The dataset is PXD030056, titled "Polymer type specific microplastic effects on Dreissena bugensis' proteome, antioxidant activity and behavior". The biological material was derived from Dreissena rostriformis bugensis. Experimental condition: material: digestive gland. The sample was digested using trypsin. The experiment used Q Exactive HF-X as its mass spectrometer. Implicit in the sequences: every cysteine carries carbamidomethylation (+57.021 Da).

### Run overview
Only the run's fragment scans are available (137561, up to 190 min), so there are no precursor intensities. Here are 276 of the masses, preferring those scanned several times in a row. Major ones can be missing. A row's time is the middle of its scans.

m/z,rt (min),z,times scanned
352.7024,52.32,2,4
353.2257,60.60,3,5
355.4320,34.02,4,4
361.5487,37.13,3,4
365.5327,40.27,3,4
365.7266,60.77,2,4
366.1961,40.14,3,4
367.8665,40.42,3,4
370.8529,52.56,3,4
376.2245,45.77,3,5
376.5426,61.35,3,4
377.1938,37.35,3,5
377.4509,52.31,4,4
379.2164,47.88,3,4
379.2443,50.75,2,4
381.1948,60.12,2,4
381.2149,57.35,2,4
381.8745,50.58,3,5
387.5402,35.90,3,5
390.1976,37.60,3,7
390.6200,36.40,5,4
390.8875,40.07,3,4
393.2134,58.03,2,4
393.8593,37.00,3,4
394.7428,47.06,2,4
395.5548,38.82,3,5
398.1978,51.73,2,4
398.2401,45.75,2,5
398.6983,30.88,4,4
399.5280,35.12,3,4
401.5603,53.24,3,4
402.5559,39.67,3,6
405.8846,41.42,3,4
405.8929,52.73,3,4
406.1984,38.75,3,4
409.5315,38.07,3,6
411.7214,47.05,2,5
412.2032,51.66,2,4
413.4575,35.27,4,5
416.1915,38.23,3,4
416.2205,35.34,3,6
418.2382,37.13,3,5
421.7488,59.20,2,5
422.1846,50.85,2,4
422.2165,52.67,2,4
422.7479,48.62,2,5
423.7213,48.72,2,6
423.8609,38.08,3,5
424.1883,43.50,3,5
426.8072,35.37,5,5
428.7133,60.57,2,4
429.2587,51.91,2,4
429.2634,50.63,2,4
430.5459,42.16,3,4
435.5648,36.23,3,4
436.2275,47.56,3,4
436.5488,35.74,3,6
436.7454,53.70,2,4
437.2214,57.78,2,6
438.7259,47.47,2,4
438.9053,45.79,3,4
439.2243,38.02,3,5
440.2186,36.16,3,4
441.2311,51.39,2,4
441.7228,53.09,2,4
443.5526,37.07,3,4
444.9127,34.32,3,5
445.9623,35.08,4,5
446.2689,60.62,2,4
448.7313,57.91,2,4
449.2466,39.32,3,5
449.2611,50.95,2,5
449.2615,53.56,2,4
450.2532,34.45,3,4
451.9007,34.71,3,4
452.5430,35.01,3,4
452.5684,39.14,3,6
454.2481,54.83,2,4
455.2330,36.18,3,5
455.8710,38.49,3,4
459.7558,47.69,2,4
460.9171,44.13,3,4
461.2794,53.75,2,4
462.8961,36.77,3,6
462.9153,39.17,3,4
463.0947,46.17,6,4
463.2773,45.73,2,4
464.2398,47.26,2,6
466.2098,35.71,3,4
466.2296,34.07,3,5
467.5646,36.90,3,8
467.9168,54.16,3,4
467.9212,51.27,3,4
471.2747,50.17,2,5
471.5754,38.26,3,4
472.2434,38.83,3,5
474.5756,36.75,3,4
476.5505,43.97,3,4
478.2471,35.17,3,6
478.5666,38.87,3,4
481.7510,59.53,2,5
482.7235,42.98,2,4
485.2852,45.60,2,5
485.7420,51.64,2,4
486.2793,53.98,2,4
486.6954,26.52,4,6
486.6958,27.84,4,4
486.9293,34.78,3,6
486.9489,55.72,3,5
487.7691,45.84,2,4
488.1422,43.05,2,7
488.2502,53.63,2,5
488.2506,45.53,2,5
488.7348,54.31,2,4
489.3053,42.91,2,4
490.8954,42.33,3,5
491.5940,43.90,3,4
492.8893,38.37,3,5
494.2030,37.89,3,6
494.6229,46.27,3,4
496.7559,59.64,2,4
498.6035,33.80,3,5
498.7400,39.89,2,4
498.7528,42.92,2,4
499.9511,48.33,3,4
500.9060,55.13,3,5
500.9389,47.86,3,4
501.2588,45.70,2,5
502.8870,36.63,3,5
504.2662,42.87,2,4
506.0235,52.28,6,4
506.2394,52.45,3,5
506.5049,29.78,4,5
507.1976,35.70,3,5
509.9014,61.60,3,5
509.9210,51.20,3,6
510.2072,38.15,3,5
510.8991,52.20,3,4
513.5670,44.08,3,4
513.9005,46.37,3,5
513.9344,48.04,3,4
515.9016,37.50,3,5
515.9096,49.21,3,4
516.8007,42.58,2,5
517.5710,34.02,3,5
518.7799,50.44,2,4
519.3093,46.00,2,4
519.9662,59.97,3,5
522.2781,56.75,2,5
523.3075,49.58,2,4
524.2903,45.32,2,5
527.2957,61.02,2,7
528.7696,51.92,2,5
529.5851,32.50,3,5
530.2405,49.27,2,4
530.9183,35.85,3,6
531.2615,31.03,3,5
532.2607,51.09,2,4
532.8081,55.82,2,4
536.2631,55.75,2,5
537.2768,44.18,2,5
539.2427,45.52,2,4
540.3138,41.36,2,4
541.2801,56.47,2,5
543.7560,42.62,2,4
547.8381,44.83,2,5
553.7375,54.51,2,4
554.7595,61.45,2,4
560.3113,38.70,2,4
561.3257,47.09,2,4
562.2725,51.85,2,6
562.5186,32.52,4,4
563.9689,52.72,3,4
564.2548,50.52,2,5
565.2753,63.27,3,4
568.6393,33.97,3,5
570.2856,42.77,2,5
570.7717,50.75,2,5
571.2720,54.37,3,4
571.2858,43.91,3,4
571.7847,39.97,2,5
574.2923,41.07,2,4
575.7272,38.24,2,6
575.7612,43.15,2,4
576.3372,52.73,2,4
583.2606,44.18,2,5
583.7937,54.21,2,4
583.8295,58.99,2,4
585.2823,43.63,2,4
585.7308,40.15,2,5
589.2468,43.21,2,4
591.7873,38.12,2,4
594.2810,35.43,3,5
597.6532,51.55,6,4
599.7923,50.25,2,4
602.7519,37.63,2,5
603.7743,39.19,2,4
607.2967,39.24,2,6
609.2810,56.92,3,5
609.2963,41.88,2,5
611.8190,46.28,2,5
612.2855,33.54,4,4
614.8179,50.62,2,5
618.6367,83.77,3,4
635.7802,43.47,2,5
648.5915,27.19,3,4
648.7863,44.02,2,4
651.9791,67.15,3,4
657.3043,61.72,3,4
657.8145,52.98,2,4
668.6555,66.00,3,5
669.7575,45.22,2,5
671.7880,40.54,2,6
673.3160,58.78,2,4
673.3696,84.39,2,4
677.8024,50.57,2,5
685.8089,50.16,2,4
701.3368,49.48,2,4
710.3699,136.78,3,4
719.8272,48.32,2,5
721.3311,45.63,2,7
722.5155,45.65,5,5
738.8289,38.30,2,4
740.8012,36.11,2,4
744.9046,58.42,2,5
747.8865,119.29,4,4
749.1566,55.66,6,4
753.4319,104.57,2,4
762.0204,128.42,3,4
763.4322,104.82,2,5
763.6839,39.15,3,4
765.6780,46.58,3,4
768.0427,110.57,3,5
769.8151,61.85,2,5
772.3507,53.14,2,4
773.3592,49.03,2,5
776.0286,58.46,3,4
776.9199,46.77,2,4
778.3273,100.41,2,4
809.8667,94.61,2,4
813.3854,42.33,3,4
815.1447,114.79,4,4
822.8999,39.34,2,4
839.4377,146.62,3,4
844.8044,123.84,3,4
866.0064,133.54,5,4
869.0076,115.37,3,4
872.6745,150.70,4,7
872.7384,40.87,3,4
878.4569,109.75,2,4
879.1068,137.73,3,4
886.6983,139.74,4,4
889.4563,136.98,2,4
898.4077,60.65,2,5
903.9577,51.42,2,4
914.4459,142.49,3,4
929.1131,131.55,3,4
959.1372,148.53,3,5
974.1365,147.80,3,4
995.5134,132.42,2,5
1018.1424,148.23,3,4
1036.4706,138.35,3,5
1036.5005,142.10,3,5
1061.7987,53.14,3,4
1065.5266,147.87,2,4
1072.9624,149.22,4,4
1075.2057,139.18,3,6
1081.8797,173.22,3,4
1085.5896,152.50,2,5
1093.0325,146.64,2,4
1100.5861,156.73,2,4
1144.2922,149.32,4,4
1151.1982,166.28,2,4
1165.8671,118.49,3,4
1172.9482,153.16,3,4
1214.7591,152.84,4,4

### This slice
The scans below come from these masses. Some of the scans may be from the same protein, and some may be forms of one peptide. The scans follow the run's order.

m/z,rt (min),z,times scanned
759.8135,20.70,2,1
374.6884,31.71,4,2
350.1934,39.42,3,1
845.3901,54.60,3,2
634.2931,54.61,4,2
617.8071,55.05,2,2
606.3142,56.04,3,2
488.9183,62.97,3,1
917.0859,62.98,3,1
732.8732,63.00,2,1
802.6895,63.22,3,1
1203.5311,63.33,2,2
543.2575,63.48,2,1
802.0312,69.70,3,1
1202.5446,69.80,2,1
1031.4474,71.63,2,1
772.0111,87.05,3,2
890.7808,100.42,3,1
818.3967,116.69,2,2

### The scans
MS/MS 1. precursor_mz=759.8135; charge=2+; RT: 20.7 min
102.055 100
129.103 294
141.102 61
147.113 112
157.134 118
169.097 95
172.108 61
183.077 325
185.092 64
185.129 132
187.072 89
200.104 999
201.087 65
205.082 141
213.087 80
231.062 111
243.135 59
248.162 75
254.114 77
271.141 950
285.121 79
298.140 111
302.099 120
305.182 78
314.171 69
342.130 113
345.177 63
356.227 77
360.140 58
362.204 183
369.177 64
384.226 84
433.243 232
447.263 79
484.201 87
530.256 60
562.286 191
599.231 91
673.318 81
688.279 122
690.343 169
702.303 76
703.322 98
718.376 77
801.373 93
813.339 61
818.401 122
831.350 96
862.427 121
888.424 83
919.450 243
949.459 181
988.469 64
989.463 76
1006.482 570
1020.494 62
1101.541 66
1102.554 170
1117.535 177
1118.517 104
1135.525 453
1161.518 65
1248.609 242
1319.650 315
Likeliest peptide: TDKNAGDEPAEADDA 0.90
Assignments:
* 205.082 = y2
* 688.279 = y7
* 302.099 = y3-H2O
* 102.055 = Imm-E
* 831.350 = b8
* 187.072 = y2-H2O
* 702.303 = b7
* 345.177 = b3
* 813.339 = b8-H2O
* 530.256 = b5

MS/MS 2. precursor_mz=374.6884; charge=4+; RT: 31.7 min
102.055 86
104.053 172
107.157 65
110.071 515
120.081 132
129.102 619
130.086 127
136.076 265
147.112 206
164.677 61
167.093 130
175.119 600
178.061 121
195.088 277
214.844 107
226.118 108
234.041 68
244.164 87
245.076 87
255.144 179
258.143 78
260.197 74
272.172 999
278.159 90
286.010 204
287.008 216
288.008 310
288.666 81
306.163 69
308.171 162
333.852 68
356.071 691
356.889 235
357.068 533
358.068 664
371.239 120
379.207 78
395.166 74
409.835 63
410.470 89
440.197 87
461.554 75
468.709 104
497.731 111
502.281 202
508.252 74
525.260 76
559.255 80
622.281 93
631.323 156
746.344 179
Likeliest peptide: LGHAENKDEMVPR 0.99
Assignments:
* 272.172 = y2
* 175.119 = y1
* 110.071 = Imm-H
* 502.281 = y4
* 255.144 = y2-NH3
* 746.344 = y6
* 104.053 = Imm-M
* 308.171 = b3
* 631.323 = y5
* 371.239 = y3
* 497.731 = b9++
* 102.055 = Imm-E
* 379.207 = b4
* 461.554 = y12+++
* 395.166 = int. GHAE
* 508.252 = b5

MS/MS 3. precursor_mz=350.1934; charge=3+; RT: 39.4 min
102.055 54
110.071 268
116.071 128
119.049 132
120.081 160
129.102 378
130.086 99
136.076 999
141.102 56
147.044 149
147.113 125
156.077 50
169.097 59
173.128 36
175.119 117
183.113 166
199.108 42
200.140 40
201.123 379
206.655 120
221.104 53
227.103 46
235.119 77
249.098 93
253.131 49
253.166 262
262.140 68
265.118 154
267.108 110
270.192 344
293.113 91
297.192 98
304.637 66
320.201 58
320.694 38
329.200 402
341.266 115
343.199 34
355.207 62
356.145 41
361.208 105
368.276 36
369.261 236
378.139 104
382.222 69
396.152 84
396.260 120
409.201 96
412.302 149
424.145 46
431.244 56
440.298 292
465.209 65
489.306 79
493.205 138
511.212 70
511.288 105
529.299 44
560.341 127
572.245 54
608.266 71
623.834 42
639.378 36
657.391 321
Likeliest peptide: YEVPAKVDK 0.99
Assignments:
* 136.076 = Imm-Y
* 329.200 = y6++
* 129.102 = y1-H2O
* 657.391 = y6
* 265.118 = a2
* 560.341 = y5
* 147.113 = y1
* 396.260 = int. VPAK
* 361.208 = y3
* 511.288 = int. PAKVD
* 130.086 = y1-NH3
* 297.192 = int. PAK
* 293.113 = b2
* 489.306 = y4
* 262.140 = y2
* 102.055 = Imm-E
* 639.378 = y6-H2O
* 343.199 = y3-H2O

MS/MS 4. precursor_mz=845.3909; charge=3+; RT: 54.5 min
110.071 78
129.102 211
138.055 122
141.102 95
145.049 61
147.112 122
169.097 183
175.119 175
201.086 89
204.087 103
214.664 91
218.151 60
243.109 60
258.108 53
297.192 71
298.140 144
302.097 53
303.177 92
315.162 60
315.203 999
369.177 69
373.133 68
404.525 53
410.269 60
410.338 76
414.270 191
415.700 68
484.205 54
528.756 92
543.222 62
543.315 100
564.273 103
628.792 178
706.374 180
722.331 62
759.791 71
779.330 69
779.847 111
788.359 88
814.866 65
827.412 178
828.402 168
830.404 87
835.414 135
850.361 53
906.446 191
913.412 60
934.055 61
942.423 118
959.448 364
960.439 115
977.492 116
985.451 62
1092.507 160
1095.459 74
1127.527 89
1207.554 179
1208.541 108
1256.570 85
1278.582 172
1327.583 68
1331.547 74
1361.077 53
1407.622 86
Likeliest peptide: KTDKNAGDEPAEADDAAEYEVPAK 0.99
Assignments:
* 315.203 = y3
* 959.448 = b9
* 129.102 = y1-H2O
* 906.446 = y8
* 414.270 = y4
* 169.097 = int. PA
* 706.374 = y6
* 1207.554 = y11
* 628.792 = b12++
* 1278.582 = y12
* 1092.507 = y10
* 298.140 = int. EPA
* 835.414 = y7
* 147.112 = y1
* 942.423 = b9-NH3
* 977.492 = y9
* 779.847 = y15-NH3++
* 564.273 = b11++
* 543.315 = y5
* 141.102 = int. PA-CO
* 528.756 = b10++
* 1127.527 = b11
* 201.086 = int. AE
* 788.359 = y15++
* 830.404 = b8
* 1407.622 = y13
* 1256.570 = b12
* 297.192 = y3-H2O
* 779.330 = b15++
* 369.177 = int. PAEA
* 373.133 = int. AGDE
* 415.700 = b8++
* 814.866 = b16++
* 218.151 = y2
* 243.109 = int. NAG
* 484.205 = int. PAEAD
* 850.361 = b17++
* 258.108 = int. DAA
* 302.097 = int. GDE

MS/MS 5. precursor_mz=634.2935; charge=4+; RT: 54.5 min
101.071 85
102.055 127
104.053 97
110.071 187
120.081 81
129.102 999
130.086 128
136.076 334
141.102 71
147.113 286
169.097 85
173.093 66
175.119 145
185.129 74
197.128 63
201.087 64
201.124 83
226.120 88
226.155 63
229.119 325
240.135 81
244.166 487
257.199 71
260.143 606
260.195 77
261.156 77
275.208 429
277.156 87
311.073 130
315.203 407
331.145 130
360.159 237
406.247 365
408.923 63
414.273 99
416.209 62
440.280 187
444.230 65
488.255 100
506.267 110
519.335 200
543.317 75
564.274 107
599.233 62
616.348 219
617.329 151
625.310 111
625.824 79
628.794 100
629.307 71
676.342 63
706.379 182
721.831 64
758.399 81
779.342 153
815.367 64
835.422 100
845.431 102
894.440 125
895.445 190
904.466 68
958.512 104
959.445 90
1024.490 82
The same neutral mass as scan 4, in a different charge state and at about the same time. Shared peaks include scan 4's b12++, b15++, y1, y3, y4, y5, y6 and y7.
Likeliest peptide: KTDKNAGDEPAEADDAAEYEVPAK 0.98
Assignments:
* 129.102 = y1-H2O
* 315.203 = y3
* 136.076 = Imm-Y
* 147.113 = y1
* 706.379 = y6
* 779.342 = b15++
* 130.086 = y1-NH3
* 102.055 = Imm-E
* 564.274 = b11++
* 628.794 = b12++
* 835.422 = y7
* 414.273 = y4
* 959.445 = b9
* 201.124 = y2-NH3
* 543.317 = y5
* 173.093 = b3++
* 721.831 = b14++
* 599.233 = int. PAEADD

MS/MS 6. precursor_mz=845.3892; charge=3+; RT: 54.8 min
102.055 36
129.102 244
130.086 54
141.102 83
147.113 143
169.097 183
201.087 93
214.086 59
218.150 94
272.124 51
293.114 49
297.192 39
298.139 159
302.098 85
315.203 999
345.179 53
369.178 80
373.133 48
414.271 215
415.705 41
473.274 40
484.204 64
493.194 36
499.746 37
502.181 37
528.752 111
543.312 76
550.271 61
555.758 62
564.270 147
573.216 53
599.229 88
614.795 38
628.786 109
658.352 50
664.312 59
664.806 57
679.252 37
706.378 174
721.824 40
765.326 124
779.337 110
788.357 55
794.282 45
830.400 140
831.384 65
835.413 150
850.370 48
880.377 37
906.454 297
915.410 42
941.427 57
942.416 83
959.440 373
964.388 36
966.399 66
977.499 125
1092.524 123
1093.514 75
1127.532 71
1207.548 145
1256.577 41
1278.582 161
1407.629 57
Same neutral mass as scan 5, in a different charge state and at about the same time. Recurring here: scan 5's b14++, b15++, y1, y3, y4, y5, y6 and y7.
Likeliest peptide: KTDKNAGDEPAEADDAAEYEVPAK 0.99
Assignments:
* 315.203 = y3
* 959.440 = b9
* 906.454 = y8
* 129.102 = y1-H2O
* 414.271 = y4
* 169.097 = int. PA
* 706.378 = y6
* 1278.582 = y12
* 298.139 = int. EPA
* 835.413 = y7
* 564.270 = b11++
* 1207.548 = y11
* 147.113 = y1
* 830.400 = b8
* 977.499 = y9
* 1092.524 = y10
* 528.752 = b10++
* 779.337 = b15++
* 628.786 = b12++
* 218.150 = y2
* 201.087 = int. AE
* 599.229 = int. PAEADD
* 302.098 = int. GDE
* 942.416 = b9-NH3
* 141.102 = int. PA-CO
* 369.178 = int. PAEA
* 543.312 = y5
* 1127.532 = b11
* 484.204 = int. PAEAD
* 555.758 = b11-NH3++
* 664.312 = b13++
* 941.427 = b9-H2O
* 1407.629 = y13
* 788.357 = y15++
* 130.086 = y1-NH3
* 345.179 = b3
* 272.124 = int. AEA
* 658.352 = b6
* 293.114 = int. EY
* 373.133 = int. AGDE
* 850.370 = b17++
* 415.705 = b8++
* 1256.577 = b12
* 473.274 = b4
* 721.824 = b14++
* 297.192 = y3-H2O
* 493.194 = int. AEYE
* 102.055 = Imm-E

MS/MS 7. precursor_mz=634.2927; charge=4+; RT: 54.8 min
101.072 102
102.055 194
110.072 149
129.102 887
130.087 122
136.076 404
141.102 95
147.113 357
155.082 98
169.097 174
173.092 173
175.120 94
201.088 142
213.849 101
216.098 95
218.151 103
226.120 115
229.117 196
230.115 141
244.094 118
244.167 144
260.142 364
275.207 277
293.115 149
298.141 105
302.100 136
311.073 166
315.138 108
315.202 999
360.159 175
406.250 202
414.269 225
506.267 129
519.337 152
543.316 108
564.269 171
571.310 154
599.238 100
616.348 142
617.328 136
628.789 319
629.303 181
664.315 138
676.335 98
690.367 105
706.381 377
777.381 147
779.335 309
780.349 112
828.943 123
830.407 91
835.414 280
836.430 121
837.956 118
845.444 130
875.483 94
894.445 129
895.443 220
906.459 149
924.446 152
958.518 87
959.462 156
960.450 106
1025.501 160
The same precursor as scan 5 and at about the same time. Shared peaks include scan 5's b12++, b15++, y1, y3, y4, y5, y6 and y7.
Likeliest peptide: KTDKNAGDEPAEADDAAEYEVPAK 0.99
Assignments:
* 315.202 = y3
* 129.102 = y1-H2O
* 136.076 = Imm-Y
* 706.381 = y6
* 147.113 = y1
* 628.789 = b12++
* 779.335 = b15++
* 835.414 = y7
* 414.269 = y4
* 102.055 = Imm-E
* 173.092 = b3++
* 564.269 = b11++
* 906.459 = y8
* 664.315 = b13++
* 302.100 = int. GDE
* 130.087 = y1-NH3
* 244.094 = int. AGD
* 543.316 = y5
* 960.450 = y9-NH3
* 298.141 = int. EPA
* 218.151 = y2
* 830.407 = b8

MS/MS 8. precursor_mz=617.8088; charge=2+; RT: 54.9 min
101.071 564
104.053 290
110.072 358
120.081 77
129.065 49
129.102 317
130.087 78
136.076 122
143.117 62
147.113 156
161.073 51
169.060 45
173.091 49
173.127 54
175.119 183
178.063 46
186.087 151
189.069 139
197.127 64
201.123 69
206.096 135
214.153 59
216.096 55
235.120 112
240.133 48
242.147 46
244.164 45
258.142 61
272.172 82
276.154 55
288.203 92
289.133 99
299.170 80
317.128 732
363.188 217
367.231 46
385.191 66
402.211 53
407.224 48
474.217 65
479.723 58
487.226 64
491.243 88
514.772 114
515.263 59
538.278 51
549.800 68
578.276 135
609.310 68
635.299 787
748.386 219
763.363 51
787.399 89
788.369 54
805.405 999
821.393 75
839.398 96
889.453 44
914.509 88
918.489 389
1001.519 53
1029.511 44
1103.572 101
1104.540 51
Likeliest peptide: MGQLGIGSQSEK 0.99
Assignments:
* 805.405 = y8
* 635.299 = y6
* 317.128 = b3
* 101.071 = Imm-Q
* 918.489 = y9
* 129.102 = y1-H2O
* 104.053 = Imm-M
* 748.386 = y7
* 363.188 = y3
* 147.113 = y1
* 186.087 = int. GQ
* 189.069 = b2
* 578.276 = y5
* 514.772 = y10-H2O++
* 1103.572 = y11
* 289.133 = a3
* 787.399 = y8-H2O
* 491.243 = y4
* 299.170 = int. GQL
* 130.087 = y1-NH3
* 474.217 = y4-NH3
* 258.142 = y2-H2O
* 515.263 = y10-NH3++
* 276.154 = y2
* 216.096 = int. SQ
* 788.369 = y8-NH3
* 161.073 = a2
* 1029.511 = y10-NH3

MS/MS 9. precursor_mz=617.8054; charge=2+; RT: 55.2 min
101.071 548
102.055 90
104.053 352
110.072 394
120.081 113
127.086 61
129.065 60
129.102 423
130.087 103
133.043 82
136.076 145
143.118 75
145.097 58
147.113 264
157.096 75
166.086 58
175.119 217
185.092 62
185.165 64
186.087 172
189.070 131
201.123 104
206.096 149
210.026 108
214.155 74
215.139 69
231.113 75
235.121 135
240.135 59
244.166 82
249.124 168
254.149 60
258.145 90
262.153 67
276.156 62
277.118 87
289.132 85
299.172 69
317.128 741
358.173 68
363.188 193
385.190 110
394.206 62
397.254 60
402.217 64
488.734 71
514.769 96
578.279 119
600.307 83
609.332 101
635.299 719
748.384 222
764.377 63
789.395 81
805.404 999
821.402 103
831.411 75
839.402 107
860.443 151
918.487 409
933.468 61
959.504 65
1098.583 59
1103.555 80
The same precursor as scan 8 and at about the same time. Recurring here: that scan's y2, y3, y5, y6, y7, y8, y9 and y11.
Likeliest peptide: MGQLGIGSQSEK 0.99
Assignments:
* 805.404 = y8
* 317.128 = b3
* 635.299 = y6
* 101.071 = Imm-Q
* 129.102 = y1-H2O
* 918.487 = y9
* 104.053 = Imm-M
* 147.113 = y1
* 748.384 = y7
* 363.188 = y3
* 186.087 = int. GQ
* 189.070 = b2
* 578.279 = y5
* 130.087 = y1-NH3
* 514.769 = y10-H2O++
* 258.145 = y2-H2O
* 102.055 = Imm-E
* 289.132 = a3
* 1103.555 = y11
* 299.172 = int. GQL
* 276.156 = y2
* 394.206 = y8-H2O++

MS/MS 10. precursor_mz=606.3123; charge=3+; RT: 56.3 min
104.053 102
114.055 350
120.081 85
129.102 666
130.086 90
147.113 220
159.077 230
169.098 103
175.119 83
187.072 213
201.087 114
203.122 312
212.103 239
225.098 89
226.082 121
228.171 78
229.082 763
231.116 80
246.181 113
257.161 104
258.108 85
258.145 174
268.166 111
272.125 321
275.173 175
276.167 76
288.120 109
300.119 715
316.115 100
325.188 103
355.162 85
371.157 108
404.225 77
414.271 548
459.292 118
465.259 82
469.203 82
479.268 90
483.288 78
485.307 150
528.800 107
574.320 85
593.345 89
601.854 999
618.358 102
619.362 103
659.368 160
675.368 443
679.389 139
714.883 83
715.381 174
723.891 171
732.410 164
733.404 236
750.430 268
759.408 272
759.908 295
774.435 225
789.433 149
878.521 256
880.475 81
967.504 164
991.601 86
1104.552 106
Likeliest peptide: [+42.0106]-ADAAEDPNLKAGHAPAVK 0.99
Assignments:
* 601.854 = y12++
* 229.082 = b2
* 300.119 = b3
* 129.102 = y1-H2O
* 414.271 = y4
* 114.055 = b1
* 272.125 = a3
* 759.908 = y15++ iso1
* 759.408 = y15++
* 750.430 = y8
* 878.521 = y9
* 212.103 = int. PN
* 733.404 = y8-NH3
* 159.077 = int. DA-CO
* 147.113 = y1
* 187.072 = int. DA
* 715.381 = y14-NH3++
* 723.891 = y14++
* 659.368 = y13++
* 485.307 = y5
* 679.389 = y7
* 201.087 = a2
* 246.181 = y2
* 268.166 = int. PAV
* 371.157 = b4
* 257.161 = int. KAG
* 169.098 = int. AP
* 325.188 = int. PNL
* 316.115 = int. AED
* 130.086 = y1-NH3
* 593.345 = y12-NH3++
* 991.601 = y10
* 258.108 = int. DAA
* 714.883 = y14-H2O++
* 228.171 = y2-H2O

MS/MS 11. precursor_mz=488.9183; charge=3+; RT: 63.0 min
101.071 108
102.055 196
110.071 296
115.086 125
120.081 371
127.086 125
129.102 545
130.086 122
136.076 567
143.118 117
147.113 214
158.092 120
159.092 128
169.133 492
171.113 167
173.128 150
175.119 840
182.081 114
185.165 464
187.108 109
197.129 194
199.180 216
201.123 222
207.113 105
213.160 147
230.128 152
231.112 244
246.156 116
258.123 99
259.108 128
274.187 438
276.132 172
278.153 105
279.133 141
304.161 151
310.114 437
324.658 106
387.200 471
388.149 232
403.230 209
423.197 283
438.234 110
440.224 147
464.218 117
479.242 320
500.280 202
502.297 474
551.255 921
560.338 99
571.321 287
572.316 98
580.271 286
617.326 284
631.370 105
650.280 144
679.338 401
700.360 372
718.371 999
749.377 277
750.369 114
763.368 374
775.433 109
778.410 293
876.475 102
Likeliest peptide: DGHIQPVTDVEVR 0.99
Assignments:
* 718.371 = y6
* 551.255 = b5
* 175.119 = y1
* 502.297 = y4
* 274.187 = y2
* 310.114 = b3
* 700.360 = y6-H2O
* 110.071 = Imm-H
* 617.326 = y5
* 423.197 = b4
* 403.230 = y3
* 102.055 = Imm-E
* 276.132 = b5++
* 158.092 = y1-NH3
* 101.071 = Imm-Q
* 324.658 = b6++

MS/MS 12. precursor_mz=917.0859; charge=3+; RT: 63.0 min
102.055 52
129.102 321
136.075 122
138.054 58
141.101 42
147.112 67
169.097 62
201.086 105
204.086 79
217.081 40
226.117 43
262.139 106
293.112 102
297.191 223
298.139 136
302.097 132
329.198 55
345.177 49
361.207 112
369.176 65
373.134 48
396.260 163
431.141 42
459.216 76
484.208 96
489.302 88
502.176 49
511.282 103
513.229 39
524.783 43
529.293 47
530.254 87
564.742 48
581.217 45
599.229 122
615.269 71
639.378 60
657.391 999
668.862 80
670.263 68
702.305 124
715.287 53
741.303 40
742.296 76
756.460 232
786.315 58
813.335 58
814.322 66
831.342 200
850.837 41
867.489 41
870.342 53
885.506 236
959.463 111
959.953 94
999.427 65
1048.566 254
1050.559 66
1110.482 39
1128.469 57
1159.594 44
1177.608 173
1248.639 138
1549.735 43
Likeliest peptide: TDKNAGDEPAEADDAAEYEVPAKVDK with an M+1 precursor 0.99
Assignments:
* 657.391 = y6
* 129.102 = y1-H2O
* 1048.566 = y9
* 885.506 = y8
* 756.460 = y7
* 297.191 = int. PAK
* 831.342 = b8
* 1177.608 = y10
* 396.260 = int. VPAK
* 1248.639 = y11
* 298.139 = int. EPA
* 302.097 = int. GDE
* 702.305 = b7
* 136.075 = Imm-Y
* 599.229 = int. PAEADD
* 361.207 = y3
* 959.463 = y18++
* 262.139 = y2
* 201.086 = int. AE
* 511.282 = int. PAKVD
* 293.112 = int. EY
* 489.302 = y4
* 530.254 = b5
* 459.216 = b4
* 742.296 = b15-NH3++
* 147.112 = y1
* 814.322 = b8-NH3
* 369.176 = int. PAEA
* 999.427 = b10
* 169.097 = int. PA
* 639.378 = y6-H2O
* 786.315 = b16++
* 813.335 = b8-H2O
* 1128.469 = b11
* 329.198 = y6++
* 715.287 = b14++
* 102.055 = Imm-E
* 345.177 = b3
* 373.134 = int. AGDE
* 564.742 = b11++
* 1159.594 = y10-H2O
* 524.783 = y9++
* 1549.735 = y14
* 141.101 = int. PA-CO
* 431.141 = int. EADD
* 850.837 = b17++
* 867.489 = y8-H2O
* 217.081 = b2
* 513.229 = b5-NH3
* 1110.482 = b11-H2O

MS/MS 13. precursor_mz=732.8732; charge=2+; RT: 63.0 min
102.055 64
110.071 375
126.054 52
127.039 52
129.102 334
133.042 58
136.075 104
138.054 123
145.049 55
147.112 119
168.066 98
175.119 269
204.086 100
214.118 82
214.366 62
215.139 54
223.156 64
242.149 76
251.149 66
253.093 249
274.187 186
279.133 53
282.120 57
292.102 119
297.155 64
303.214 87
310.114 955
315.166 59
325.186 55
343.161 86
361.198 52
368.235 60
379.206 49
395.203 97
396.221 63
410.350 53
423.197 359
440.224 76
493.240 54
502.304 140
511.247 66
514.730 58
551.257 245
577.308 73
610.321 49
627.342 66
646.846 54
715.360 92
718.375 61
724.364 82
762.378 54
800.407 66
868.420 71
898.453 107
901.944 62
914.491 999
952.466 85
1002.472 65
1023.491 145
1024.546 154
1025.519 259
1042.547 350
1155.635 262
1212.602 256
The same neutral mass as scan 11, in a different charge state and at about the same time. Recurring here: scan 11's b3, b4, b5, y1, y2, y4 and y6.
Likeliest peptide: DGHIQPVTDVEVR 0.99
Assignments:
* 914.491 = y8
* 310.114 = b3
* 110.071 = Imm-H
* 423.197 = b4
* 1042.547 = y9
* 175.119 = y1
* 1155.635 = y10
* 1025.519 = y9-NH3
* 551.257 = b5
* 274.187 = y2
* 1024.546 = y9-H2O
* 502.304 = y4
* 292.102 = b3-H2O
* 395.203 = a4
* 724.364 = parent-NH3++
* 242.149 = int. IQ
* 800.407 = y7-NH3
* 251.149 = int. HI
* 102.055 = Imm-E
* 223.156 = int. HI-CO
* 718.375 = y6
* 282.120 = a3
* 325.186 = int. QPV
* 646.846 = y11++
* 379.206 = int. HIQ

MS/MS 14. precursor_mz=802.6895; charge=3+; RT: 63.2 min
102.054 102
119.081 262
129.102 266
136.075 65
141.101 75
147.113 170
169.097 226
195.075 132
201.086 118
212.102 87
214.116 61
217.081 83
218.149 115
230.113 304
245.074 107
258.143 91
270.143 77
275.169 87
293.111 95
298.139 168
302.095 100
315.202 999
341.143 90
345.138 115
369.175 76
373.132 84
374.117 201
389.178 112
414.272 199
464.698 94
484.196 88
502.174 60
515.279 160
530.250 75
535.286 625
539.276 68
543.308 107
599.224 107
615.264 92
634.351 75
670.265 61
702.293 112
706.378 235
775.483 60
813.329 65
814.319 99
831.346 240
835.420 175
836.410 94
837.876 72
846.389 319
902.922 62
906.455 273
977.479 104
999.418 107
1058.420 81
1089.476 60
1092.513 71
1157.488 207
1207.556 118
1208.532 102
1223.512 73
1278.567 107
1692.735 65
Compared with scan 7, the neutral mass is about 128.10 Da lighter. Shared peaks include that scan's y1, y2, y3, y4, y5, y6, y7 and y8.
Likeliest peptide: TDKNAGDEPAEADDAAEYEVPAK 0.99
Assignments:
* 315.202 = y3
* 230.113 = b4++
* 906.455 = y8
* 129.102 = y1-H2O
* 831.346 = b8
* 706.378 = y6
* 169.097 = int. PA
* 414.272 = y4
* 835.420 = y7
* 147.113 = y1
* 298.139 = int. EPA
* 201.086 = int. AE
* 1207.556 = y11
* 218.149 = y2
* 702.293 = b7
* 999.418 = b10
* 245.074 = int. DE
* 1278.567 = y12
* 543.308 = y5
* 977.479 = y9
* 102.054 = Imm-E
* 302.095 = int. GDE
* 814.319 = b8-NH3
* 293.111 = int. EY
* 464.698 = b9++
* 373.132 = int. AGDE
* 217.081 = b2
* 369.175 = int. PAEA
* 530.250 = b5
* 141.101 = int. PA-CO
* 1092.513 = y10
* 136.075 = Imm-Y
* 813.329 = b8-H2O

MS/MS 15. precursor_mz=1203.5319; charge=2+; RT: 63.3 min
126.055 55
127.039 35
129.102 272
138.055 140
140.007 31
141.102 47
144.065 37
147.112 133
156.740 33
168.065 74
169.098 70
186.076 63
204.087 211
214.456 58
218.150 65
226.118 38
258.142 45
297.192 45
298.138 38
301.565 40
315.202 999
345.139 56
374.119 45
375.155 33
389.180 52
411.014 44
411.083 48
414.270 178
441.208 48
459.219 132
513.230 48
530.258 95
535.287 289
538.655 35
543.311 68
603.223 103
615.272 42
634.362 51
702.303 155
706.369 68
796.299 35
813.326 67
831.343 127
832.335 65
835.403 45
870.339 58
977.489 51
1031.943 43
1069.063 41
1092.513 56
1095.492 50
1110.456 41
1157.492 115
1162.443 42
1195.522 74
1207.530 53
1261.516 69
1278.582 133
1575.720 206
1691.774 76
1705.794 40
Same neutral mass as scan 14, at another charge and at about the same time. Shared peaks include that scan's y3, y4, y5, y6, y9, y10, y11 and y12.
Likeliest peptide: TDKNAGDEPAEADDAAEYEVPAK 0.99
Assignments:
* 315.202 = y3
* 129.102 = y1-H2O
* 1575.720 = y15
* 414.270 = y4
* 702.303 = b7
* 1278.582 = y12
* 147.112 = y1
* 459.219 = b4
* 831.343 = b8
* 530.258 = b5
* 169.098 = int. PA
* 543.311 = y5
* 706.369 = y6
* 813.326 = b8-H2O
* 218.150 = y2
* 1092.513 = y10
* 1207.530 = y11
* 977.489 = y9
* 1095.492 = y21++
* 441.208 = b4-H2O
* 513.230 = b5-NH3
* 141.102 = int. PA-CO
* 297.192 = y3-H2O
* 1110.456 = b11-H2O
* 298.138 = int. EPA

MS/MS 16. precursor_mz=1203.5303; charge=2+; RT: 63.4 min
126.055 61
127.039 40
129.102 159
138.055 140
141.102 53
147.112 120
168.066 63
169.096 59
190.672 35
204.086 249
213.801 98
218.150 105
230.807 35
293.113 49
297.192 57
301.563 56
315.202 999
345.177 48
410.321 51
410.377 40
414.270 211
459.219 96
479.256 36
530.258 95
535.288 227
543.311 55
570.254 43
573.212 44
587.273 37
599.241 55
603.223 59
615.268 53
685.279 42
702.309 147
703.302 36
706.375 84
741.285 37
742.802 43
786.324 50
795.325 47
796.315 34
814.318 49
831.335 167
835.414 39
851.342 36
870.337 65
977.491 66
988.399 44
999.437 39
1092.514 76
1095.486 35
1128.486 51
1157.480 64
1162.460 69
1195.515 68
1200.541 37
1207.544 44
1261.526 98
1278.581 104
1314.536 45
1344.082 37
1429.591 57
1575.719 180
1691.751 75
Same neutral mass as scan 14, at another charge and at about the same time. Recurring here: scan 14's y4, y5, y6, y7, y9, y10, y11 and y12.
Likeliest peptide: TDKNAGDEPAEADDAAEYEVPAK 0.99
Assignments:
* 315.202 = y3
* 414.270 = y4
* 1575.719 = y15
* 831.335 = b8
* 129.102 = y1-H2O
* 702.309 = b7
* 147.112 = y1
* 218.150 = y2
* 1278.581 = y12
* 459.219 = b4
* 530.258 = b5
* 706.375 = y6
* 1092.514 = y10
* 977.491 = y9
* 169.096 = int. PA
* 297.192 = y3-H2O
* 1429.591 = b14
* 543.311 = y5
* 141.102 = int. PA-CO
* 1128.486 = b11
* 786.324 = b16++
* 293.113 = int. EY
* 814.318 = b8-NH3
* 345.177 = b3
* 1314.536 = b13
* 1207.544 = y11
* 988.399 = b19-NH3++
* 570.254 = b6-NH3
* 685.279 = b7-NH3
* 835.414 = y7
* 999.437 = b10
* 587.273 = b6
* 1095.486 = y21++

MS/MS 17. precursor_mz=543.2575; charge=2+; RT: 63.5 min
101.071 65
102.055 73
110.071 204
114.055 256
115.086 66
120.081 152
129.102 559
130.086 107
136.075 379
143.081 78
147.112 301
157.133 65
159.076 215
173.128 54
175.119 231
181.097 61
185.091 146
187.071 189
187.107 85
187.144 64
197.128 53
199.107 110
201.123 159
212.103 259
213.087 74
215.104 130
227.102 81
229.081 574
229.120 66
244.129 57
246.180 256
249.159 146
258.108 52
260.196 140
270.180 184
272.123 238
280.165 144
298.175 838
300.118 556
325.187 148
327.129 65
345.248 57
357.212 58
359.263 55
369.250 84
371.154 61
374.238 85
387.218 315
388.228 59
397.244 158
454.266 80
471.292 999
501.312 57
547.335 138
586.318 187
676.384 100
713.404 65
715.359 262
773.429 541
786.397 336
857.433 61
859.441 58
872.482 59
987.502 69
Against scan 10, this peptide measures about 731.41 Da lighter. The peaks in common include that scan's b1, b2, b3, b4 and y1.
Likeliest peptide: [+42.0106]-ADAAEDPNLK 0.99
Assignments:
* 471.292 = y4
* 229.081 = b2
* 129.102 = y1-H2O
* 300.118 = b3
* 786.397 = y7
* 147.112 = y1
* 715.359 = y6
* 114.055 = b1
* 272.123 = a3
* 586.318 = y5
* 325.187 = int. PNL
* 260.196 = y2
* 130.086 = y1-NH3
* 374.238 = y3
* 454.266 = y4-NH3
* 102.055 = Imm-E
* 327.129 = int. DPN
* 857.433 = y8
* 371.154 = b4
* 357.212 = y3-NH3
* 258.108 = int. DAA

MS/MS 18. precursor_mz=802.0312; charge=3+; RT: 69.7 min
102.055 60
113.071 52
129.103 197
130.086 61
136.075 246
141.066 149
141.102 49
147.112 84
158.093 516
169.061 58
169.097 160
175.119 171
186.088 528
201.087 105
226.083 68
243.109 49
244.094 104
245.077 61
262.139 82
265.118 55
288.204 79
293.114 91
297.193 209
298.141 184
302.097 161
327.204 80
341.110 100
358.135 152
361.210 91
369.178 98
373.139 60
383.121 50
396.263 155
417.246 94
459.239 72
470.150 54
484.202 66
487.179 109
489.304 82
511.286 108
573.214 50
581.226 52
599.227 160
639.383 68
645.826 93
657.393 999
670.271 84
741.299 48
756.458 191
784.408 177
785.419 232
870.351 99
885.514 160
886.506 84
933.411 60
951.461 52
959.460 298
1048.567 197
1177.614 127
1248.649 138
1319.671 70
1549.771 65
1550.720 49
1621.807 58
Compared with scan 3, this peptide measures about 1355.51 Da heavier. The peaks in common include that scan's y1, y2, y3, y4 and y6.
Likeliest peptide: NAGDEPAEADDAAEYEVPAKVDK 0.99
Assignments:
* 657.393 = y6
* 186.088 = b2
* 158.093 = a2
* 959.460 = y18++
* 136.075 = Imm-Y
* 297.193 = int. PAK
* 129.103 = y1-H2O
* 1048.567 = y9
* 756.458 = y7
* 298.141 = int. EPA
* 302.097 = int. GDE
* 885.514 = y8
* 169.097 = int. PA
* 396.263 = int. VPAK
* 358.135 = b4
* 1248.649 = y11
* 1177.614 = y10
* 487.179 = b5
* 511.286 = int. PAKVD
* 201.087 = int. AE
* 244.094 = int. AGD
* 341.110 = b4-NH3
* 369.178 = int. PAEA
* 361.210 = y3
* 293.114 = int. EY
* 147.112 = y1
* 262.139 = y2
* 489.304 = y4
* 1319.671 = y12
* 226.083 = b3-NH3
* 639.383 = y6-H2O
* 484.202 = int. PAEAD
* 245.077 = int. DE
* 130.086 = y1-NH3
* 373.139 = int. AGDE
* 102.055 = Imm-E
* 169.061 = b2-NH3
* 265.118 = int. EY-CO
* 470.150 = b5-NH3
* 243.109 = b3
* 141.102 = int. PA-CO

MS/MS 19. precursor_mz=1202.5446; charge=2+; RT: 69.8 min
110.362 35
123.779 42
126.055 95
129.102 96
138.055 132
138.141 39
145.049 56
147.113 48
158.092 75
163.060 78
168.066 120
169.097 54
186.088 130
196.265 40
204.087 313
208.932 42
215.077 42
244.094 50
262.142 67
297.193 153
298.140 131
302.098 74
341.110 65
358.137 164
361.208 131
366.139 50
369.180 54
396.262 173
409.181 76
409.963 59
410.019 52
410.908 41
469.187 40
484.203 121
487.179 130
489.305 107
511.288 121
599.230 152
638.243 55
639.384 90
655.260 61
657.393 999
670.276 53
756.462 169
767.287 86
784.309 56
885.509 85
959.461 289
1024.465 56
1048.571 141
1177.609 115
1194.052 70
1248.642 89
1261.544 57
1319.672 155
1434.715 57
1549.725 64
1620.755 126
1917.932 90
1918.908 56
The same neutral mass as scan 18, at another charge and at about the same time. The peaks in common include scan 18's y6, y7, y8, y9, y10, y11, y12 and y18++.
Likeliest peptide: NAGDEPAEADDAAEYEVPAKVDK 0.99
Assignments:
* 657.393 = y6
* 959.461 = y18++
* 396.262 = int. VPAK
* 756.462 = y7
* 358.137 = b4
* 1319.672 = y12
* 297.193 = int. PAK
* 599.230 = int. PAEADD
* 1048.571 = y9
* 361.208 = y3
* 298.140 = int. EPA
* 487.179 = b5
* 186.088 = b2
* 1620.755 = y15
* 484.203 = int. PAEAD
* 511.288 = int. PAKVD
* 1177.609 = y10
* 489.305 = y4
* 129.102 = y1-H2O
* 1917.932 = y18
* 639.384 = y6-H2O
* 1248.642 = y11
* 767.287 = b8-NH3
* 885.509 = y8
* 158.092 = a2
* 302.098 = int. GDE
* 1194.052 = parent-NH3++
* 262.142 = y2
* 341.110 = b4-NH3
* 1549.725 = y14
* 655.260 = b7
* 1434.715 = y13
* 784.309 = b8
* 638.243 = b7-NH3
* 169.097 = int. PA
* 369.180 = int. PAEA
* 244.094 = int. AGD
* 147.113 = y1

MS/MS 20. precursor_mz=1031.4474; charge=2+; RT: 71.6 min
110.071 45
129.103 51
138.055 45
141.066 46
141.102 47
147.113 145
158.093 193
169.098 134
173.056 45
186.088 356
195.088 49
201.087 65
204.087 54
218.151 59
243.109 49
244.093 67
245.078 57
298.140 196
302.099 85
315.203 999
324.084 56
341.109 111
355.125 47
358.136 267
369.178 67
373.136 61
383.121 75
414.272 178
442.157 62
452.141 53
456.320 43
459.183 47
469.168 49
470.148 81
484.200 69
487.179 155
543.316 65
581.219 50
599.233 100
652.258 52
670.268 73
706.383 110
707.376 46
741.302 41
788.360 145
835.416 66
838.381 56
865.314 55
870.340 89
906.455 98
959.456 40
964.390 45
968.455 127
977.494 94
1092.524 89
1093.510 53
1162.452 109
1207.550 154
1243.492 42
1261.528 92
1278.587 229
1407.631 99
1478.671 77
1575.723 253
Compared with scan 18, this peptide measures about 342.19 Da lighter. Recurring here: scan 18's b2, b3, b4, b5 and y1. Shifted by that mass: scan 18's y6 to 315.203 (y3 here), y7 to 414.272 (y4 here), y8 to 543.316 (y5 here), y9 to 706.383 (y6 here), y10 to 835.416 (y7 here).
Likeliest peptide: NAGDEPAEADDAAEYEVPAK 0.99
Assignments:
* 315.203 = y3
* 186.088 = b2
* 358.136 = b4
* 1575.723 = y15
* 1278.587 = y12
* 298.140 = int. EPA
* 158.093 = a2
* 414.272 = y4
* 487.179 = b5
* 1207.550 = y11
* 788.360 = y15++
* 147.113 = y1
* 169.098 = int. PA
* 341.109 = b4-NH3
* 706.383 = y6
* 599.233 = int. PAEADD
* 1407.631 = y13
* 906.455 = y8
* 977.494 = y9
* 1092.524 = y10
* 302.099 = int. GDE
* 470.148 = b5-NH3
* 1478.671 = y14
* 244.093 = int. AGD
* 369.178 = int. PAEA
* 835.416 = y7
* 201.087 = int. AE
* 543.316 = y5
* 373.136 = int. AGDE
* 218.151 = y2
* 245.078 = int. DE
* 129.103 = y1-H2O
* 243.109 = b3
* 469.168 = b5-H2O
* 141.102 = int. PA-CO
* 459.183 = a5
* 173.056 = int. GD

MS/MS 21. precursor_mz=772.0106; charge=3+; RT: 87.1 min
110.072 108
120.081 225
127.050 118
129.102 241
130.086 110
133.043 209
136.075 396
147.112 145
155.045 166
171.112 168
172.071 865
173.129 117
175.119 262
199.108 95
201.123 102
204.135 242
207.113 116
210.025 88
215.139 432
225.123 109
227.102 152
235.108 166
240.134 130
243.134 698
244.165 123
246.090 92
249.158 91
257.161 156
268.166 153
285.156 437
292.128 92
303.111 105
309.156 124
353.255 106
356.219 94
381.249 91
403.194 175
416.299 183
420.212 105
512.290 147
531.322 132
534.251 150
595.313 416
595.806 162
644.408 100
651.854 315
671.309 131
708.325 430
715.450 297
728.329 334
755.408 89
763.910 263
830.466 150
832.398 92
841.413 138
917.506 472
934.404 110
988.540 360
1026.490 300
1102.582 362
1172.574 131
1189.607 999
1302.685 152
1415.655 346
Likeliest peptide: GNLYSFGCPEYGQLGHNTDGK 0.99
Assignments:
* 172.071 = b2
* 285.156 = b3
* 708.325 = y13++
* 136.075 = Imm-Y
* 1415.655 = y13
* 728.329 = y7
* 1026.490 = y10
* 204.135 = y2
* 129.102 = y1-H2O
* 120.081 = Imm-F
* 133.043 = Imm-C(cam)
* 155.045 = b2-NH3
* 257.161 = a3
* 534.251 = y5
* 147.112 = y1
* 841.413 = y8
* 671.309 = y6
* 130.086 = y1-NH3
* 110.072 = Imm-H
* 420.212 = y4
* 292.128 = int. SFG

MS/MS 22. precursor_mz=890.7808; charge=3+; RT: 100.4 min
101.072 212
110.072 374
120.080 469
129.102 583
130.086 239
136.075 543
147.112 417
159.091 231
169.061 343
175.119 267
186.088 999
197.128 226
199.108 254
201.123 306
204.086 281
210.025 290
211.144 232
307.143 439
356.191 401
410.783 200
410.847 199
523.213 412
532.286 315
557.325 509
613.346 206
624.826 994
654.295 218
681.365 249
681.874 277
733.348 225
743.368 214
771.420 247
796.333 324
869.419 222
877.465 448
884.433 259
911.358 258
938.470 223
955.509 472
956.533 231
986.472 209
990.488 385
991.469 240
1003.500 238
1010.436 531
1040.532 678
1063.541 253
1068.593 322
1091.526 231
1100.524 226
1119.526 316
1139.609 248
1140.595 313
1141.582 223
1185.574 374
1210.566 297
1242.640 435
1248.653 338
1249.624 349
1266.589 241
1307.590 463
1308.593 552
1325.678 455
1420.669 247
Likeliest peptide: GQLGLGHTNRVDIPTVVDCLSECK with an M+2 precursor 0.99
Assignments:
* 186.088 = b2
* 624.826 = b12++
* 129.102 = y1-H2O
* 1308.593 = y11 iso1
* 1010.436 = y8
* 1307.590 = y11
* 307.143 = y2
* 147.112 = y1
* 523.213 = y4
* 356.191 = b4
* 110.072 = Imm-H
* 1185.574 = y21++
* 169.061 = b2-NH3
* 1248.653 = b12
* 796.333 = y6
* 201.123 = int. TV
* 1210.566 = y10
* 884.433 = parent-NH3+++
* 911.358 = y7
* 199.108 = int. PT
* 681.365 = b13++
* 1420.669 = y12
* 771.420 = b15-H2O++
* 130.086 = y1-NH3
* 1003.500 = y17++
* 211.144 = int. IP
* 1091.526 = y19-H2O++
* 1100.524 = y19++
* 654.295 = y11++
* 101.072 = Imm-Q

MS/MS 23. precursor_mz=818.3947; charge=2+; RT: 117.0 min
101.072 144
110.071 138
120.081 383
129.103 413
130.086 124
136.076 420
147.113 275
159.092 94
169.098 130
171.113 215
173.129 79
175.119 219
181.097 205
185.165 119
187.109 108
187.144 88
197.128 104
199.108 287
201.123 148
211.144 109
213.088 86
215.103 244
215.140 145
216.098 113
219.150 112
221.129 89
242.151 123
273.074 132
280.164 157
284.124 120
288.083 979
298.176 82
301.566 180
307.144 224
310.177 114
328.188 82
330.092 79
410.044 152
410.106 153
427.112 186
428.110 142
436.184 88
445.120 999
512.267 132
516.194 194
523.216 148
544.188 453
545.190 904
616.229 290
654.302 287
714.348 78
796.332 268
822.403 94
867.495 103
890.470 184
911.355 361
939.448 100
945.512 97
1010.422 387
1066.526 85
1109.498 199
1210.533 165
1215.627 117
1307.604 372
Likeliest peptide: VDIPTVVDCLSECK with an M+1 precursor 0.99
Assignments:
* 129.103 = y1-H2O
* 1010.422 = y8
* 1307.604 = y11
* 911.355 = y7
* 654.302 = y11++
* 147.113 = y1
* 796.332 = y6
* 215.103 = b2
* 307.144 = y2
* 1109.498 = y9
* 1210.533 = y10
* 280.164 = int. PTV-H2O
* 523.216 = y4
* 512.267 = int. PTVVD
* 130.086 = y1-NH3
* 310.177 = b3-H2O
* 187.109 = a2
* 436.184 = y3
* 328.188 = b3
* 298.176 = int. PTV

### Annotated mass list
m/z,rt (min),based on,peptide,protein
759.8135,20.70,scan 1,TDKNAGDEPAEADDA,Death-associated protein 1 (A0A9D4I457)
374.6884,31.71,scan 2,LGHAENKDEMVPR,RCC1-like domain-containing protein (A0A9D4EIG8)
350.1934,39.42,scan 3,YEVPAKVDK,Death-associated protein 1 (A0A9D4I457)
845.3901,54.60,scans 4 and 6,KTDKNAGDEPAEADDAAEYEVPAK,Death-associated protein 1 (A0A9D4I457)
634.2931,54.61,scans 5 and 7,KTDKNAGDEPAEADDAAEYEVPAK,Death-associated protein 1 (A0A9D4I457)
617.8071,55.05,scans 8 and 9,MGQLGIGSQSEK,RCC1-like domain-containing protein (A0A9D4EIG8)
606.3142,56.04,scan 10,[+42.0106]-ADAAEDPNLKAGHAPAVK,Death-associated protein 1 (A0A9D4I457)
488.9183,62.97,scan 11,DGHIQPVTDVEVR,RCC1-like domain-containing protein (A0A9D4EIG8)
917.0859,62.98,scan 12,TDKNAGDEPAEADDAAEYEVPAKVDK with an M+1 precursor,Death-associated protein 1 (A0A9D4I457)
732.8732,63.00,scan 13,DGHIQPVTDVEVR,RCC1-like domain-containing protein (A0A9D4EIG8)
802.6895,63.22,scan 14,TDKNAGDEPAEADDAAEYEVPAK,Death-associated protein 1 (A0A9D4I457)
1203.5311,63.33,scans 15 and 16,TDKNAGDEPAEADDAAEYEVPAK,Death-associated protein 1 (A0A9D4I457)
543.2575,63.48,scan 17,[+42.0106]-ADAAEDPNLK,Death-associated protein 1 (A0A9D4I457)
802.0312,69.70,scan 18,NAGDEPAEADDAAEYEVPAKVDK,Death-associated protein 1 (A0A9D4I457)
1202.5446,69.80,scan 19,NAGDEPAEADDAAEYEVPAKVDK,Death-associated protein 1 (A0A9D4I457)
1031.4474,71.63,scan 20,NAGDEPAEADDAAEYEVPAK,Death-associated protein 1 (A0A9D4I457)
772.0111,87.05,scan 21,GNLYSFGCPEYGQLGHNTDGK,RCC1-like domain-containing protein (A0A9D4EIG8)
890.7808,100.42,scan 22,GQLGLGHTNRVDIPTVVDCLSECK with an M+2 precursor,RCC1-like domain-containing protein (A0A9D4EIG8)
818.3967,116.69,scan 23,VDIPTVVDCLSECK with an M+1 precursor,RCC1-like domain-containing protein (A0A9D4EIG8)

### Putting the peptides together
- Scans 1, 3, 4, 5, 6, 7, 10, 12, 14, 15, 16, 17, 18, 19 and 20: 9 peptides of Death-associated protein 1 (DPMN_184029, A0A9D4I457, Dreissena polymorpha). These scans cover residues 2-19 and 30-56 of its 110 residues.
- Scans 2, 8, 9, 11, 13, 21, 22 and 23: 6 peptides of RCC1-like domain-containing protein (DPMN_157672, A0A9D4EIG8, Dreissena polymorpha). These scans cover residues 141-164, 192-203, 234-254, 282-294 and 323-335 of its 481 residues.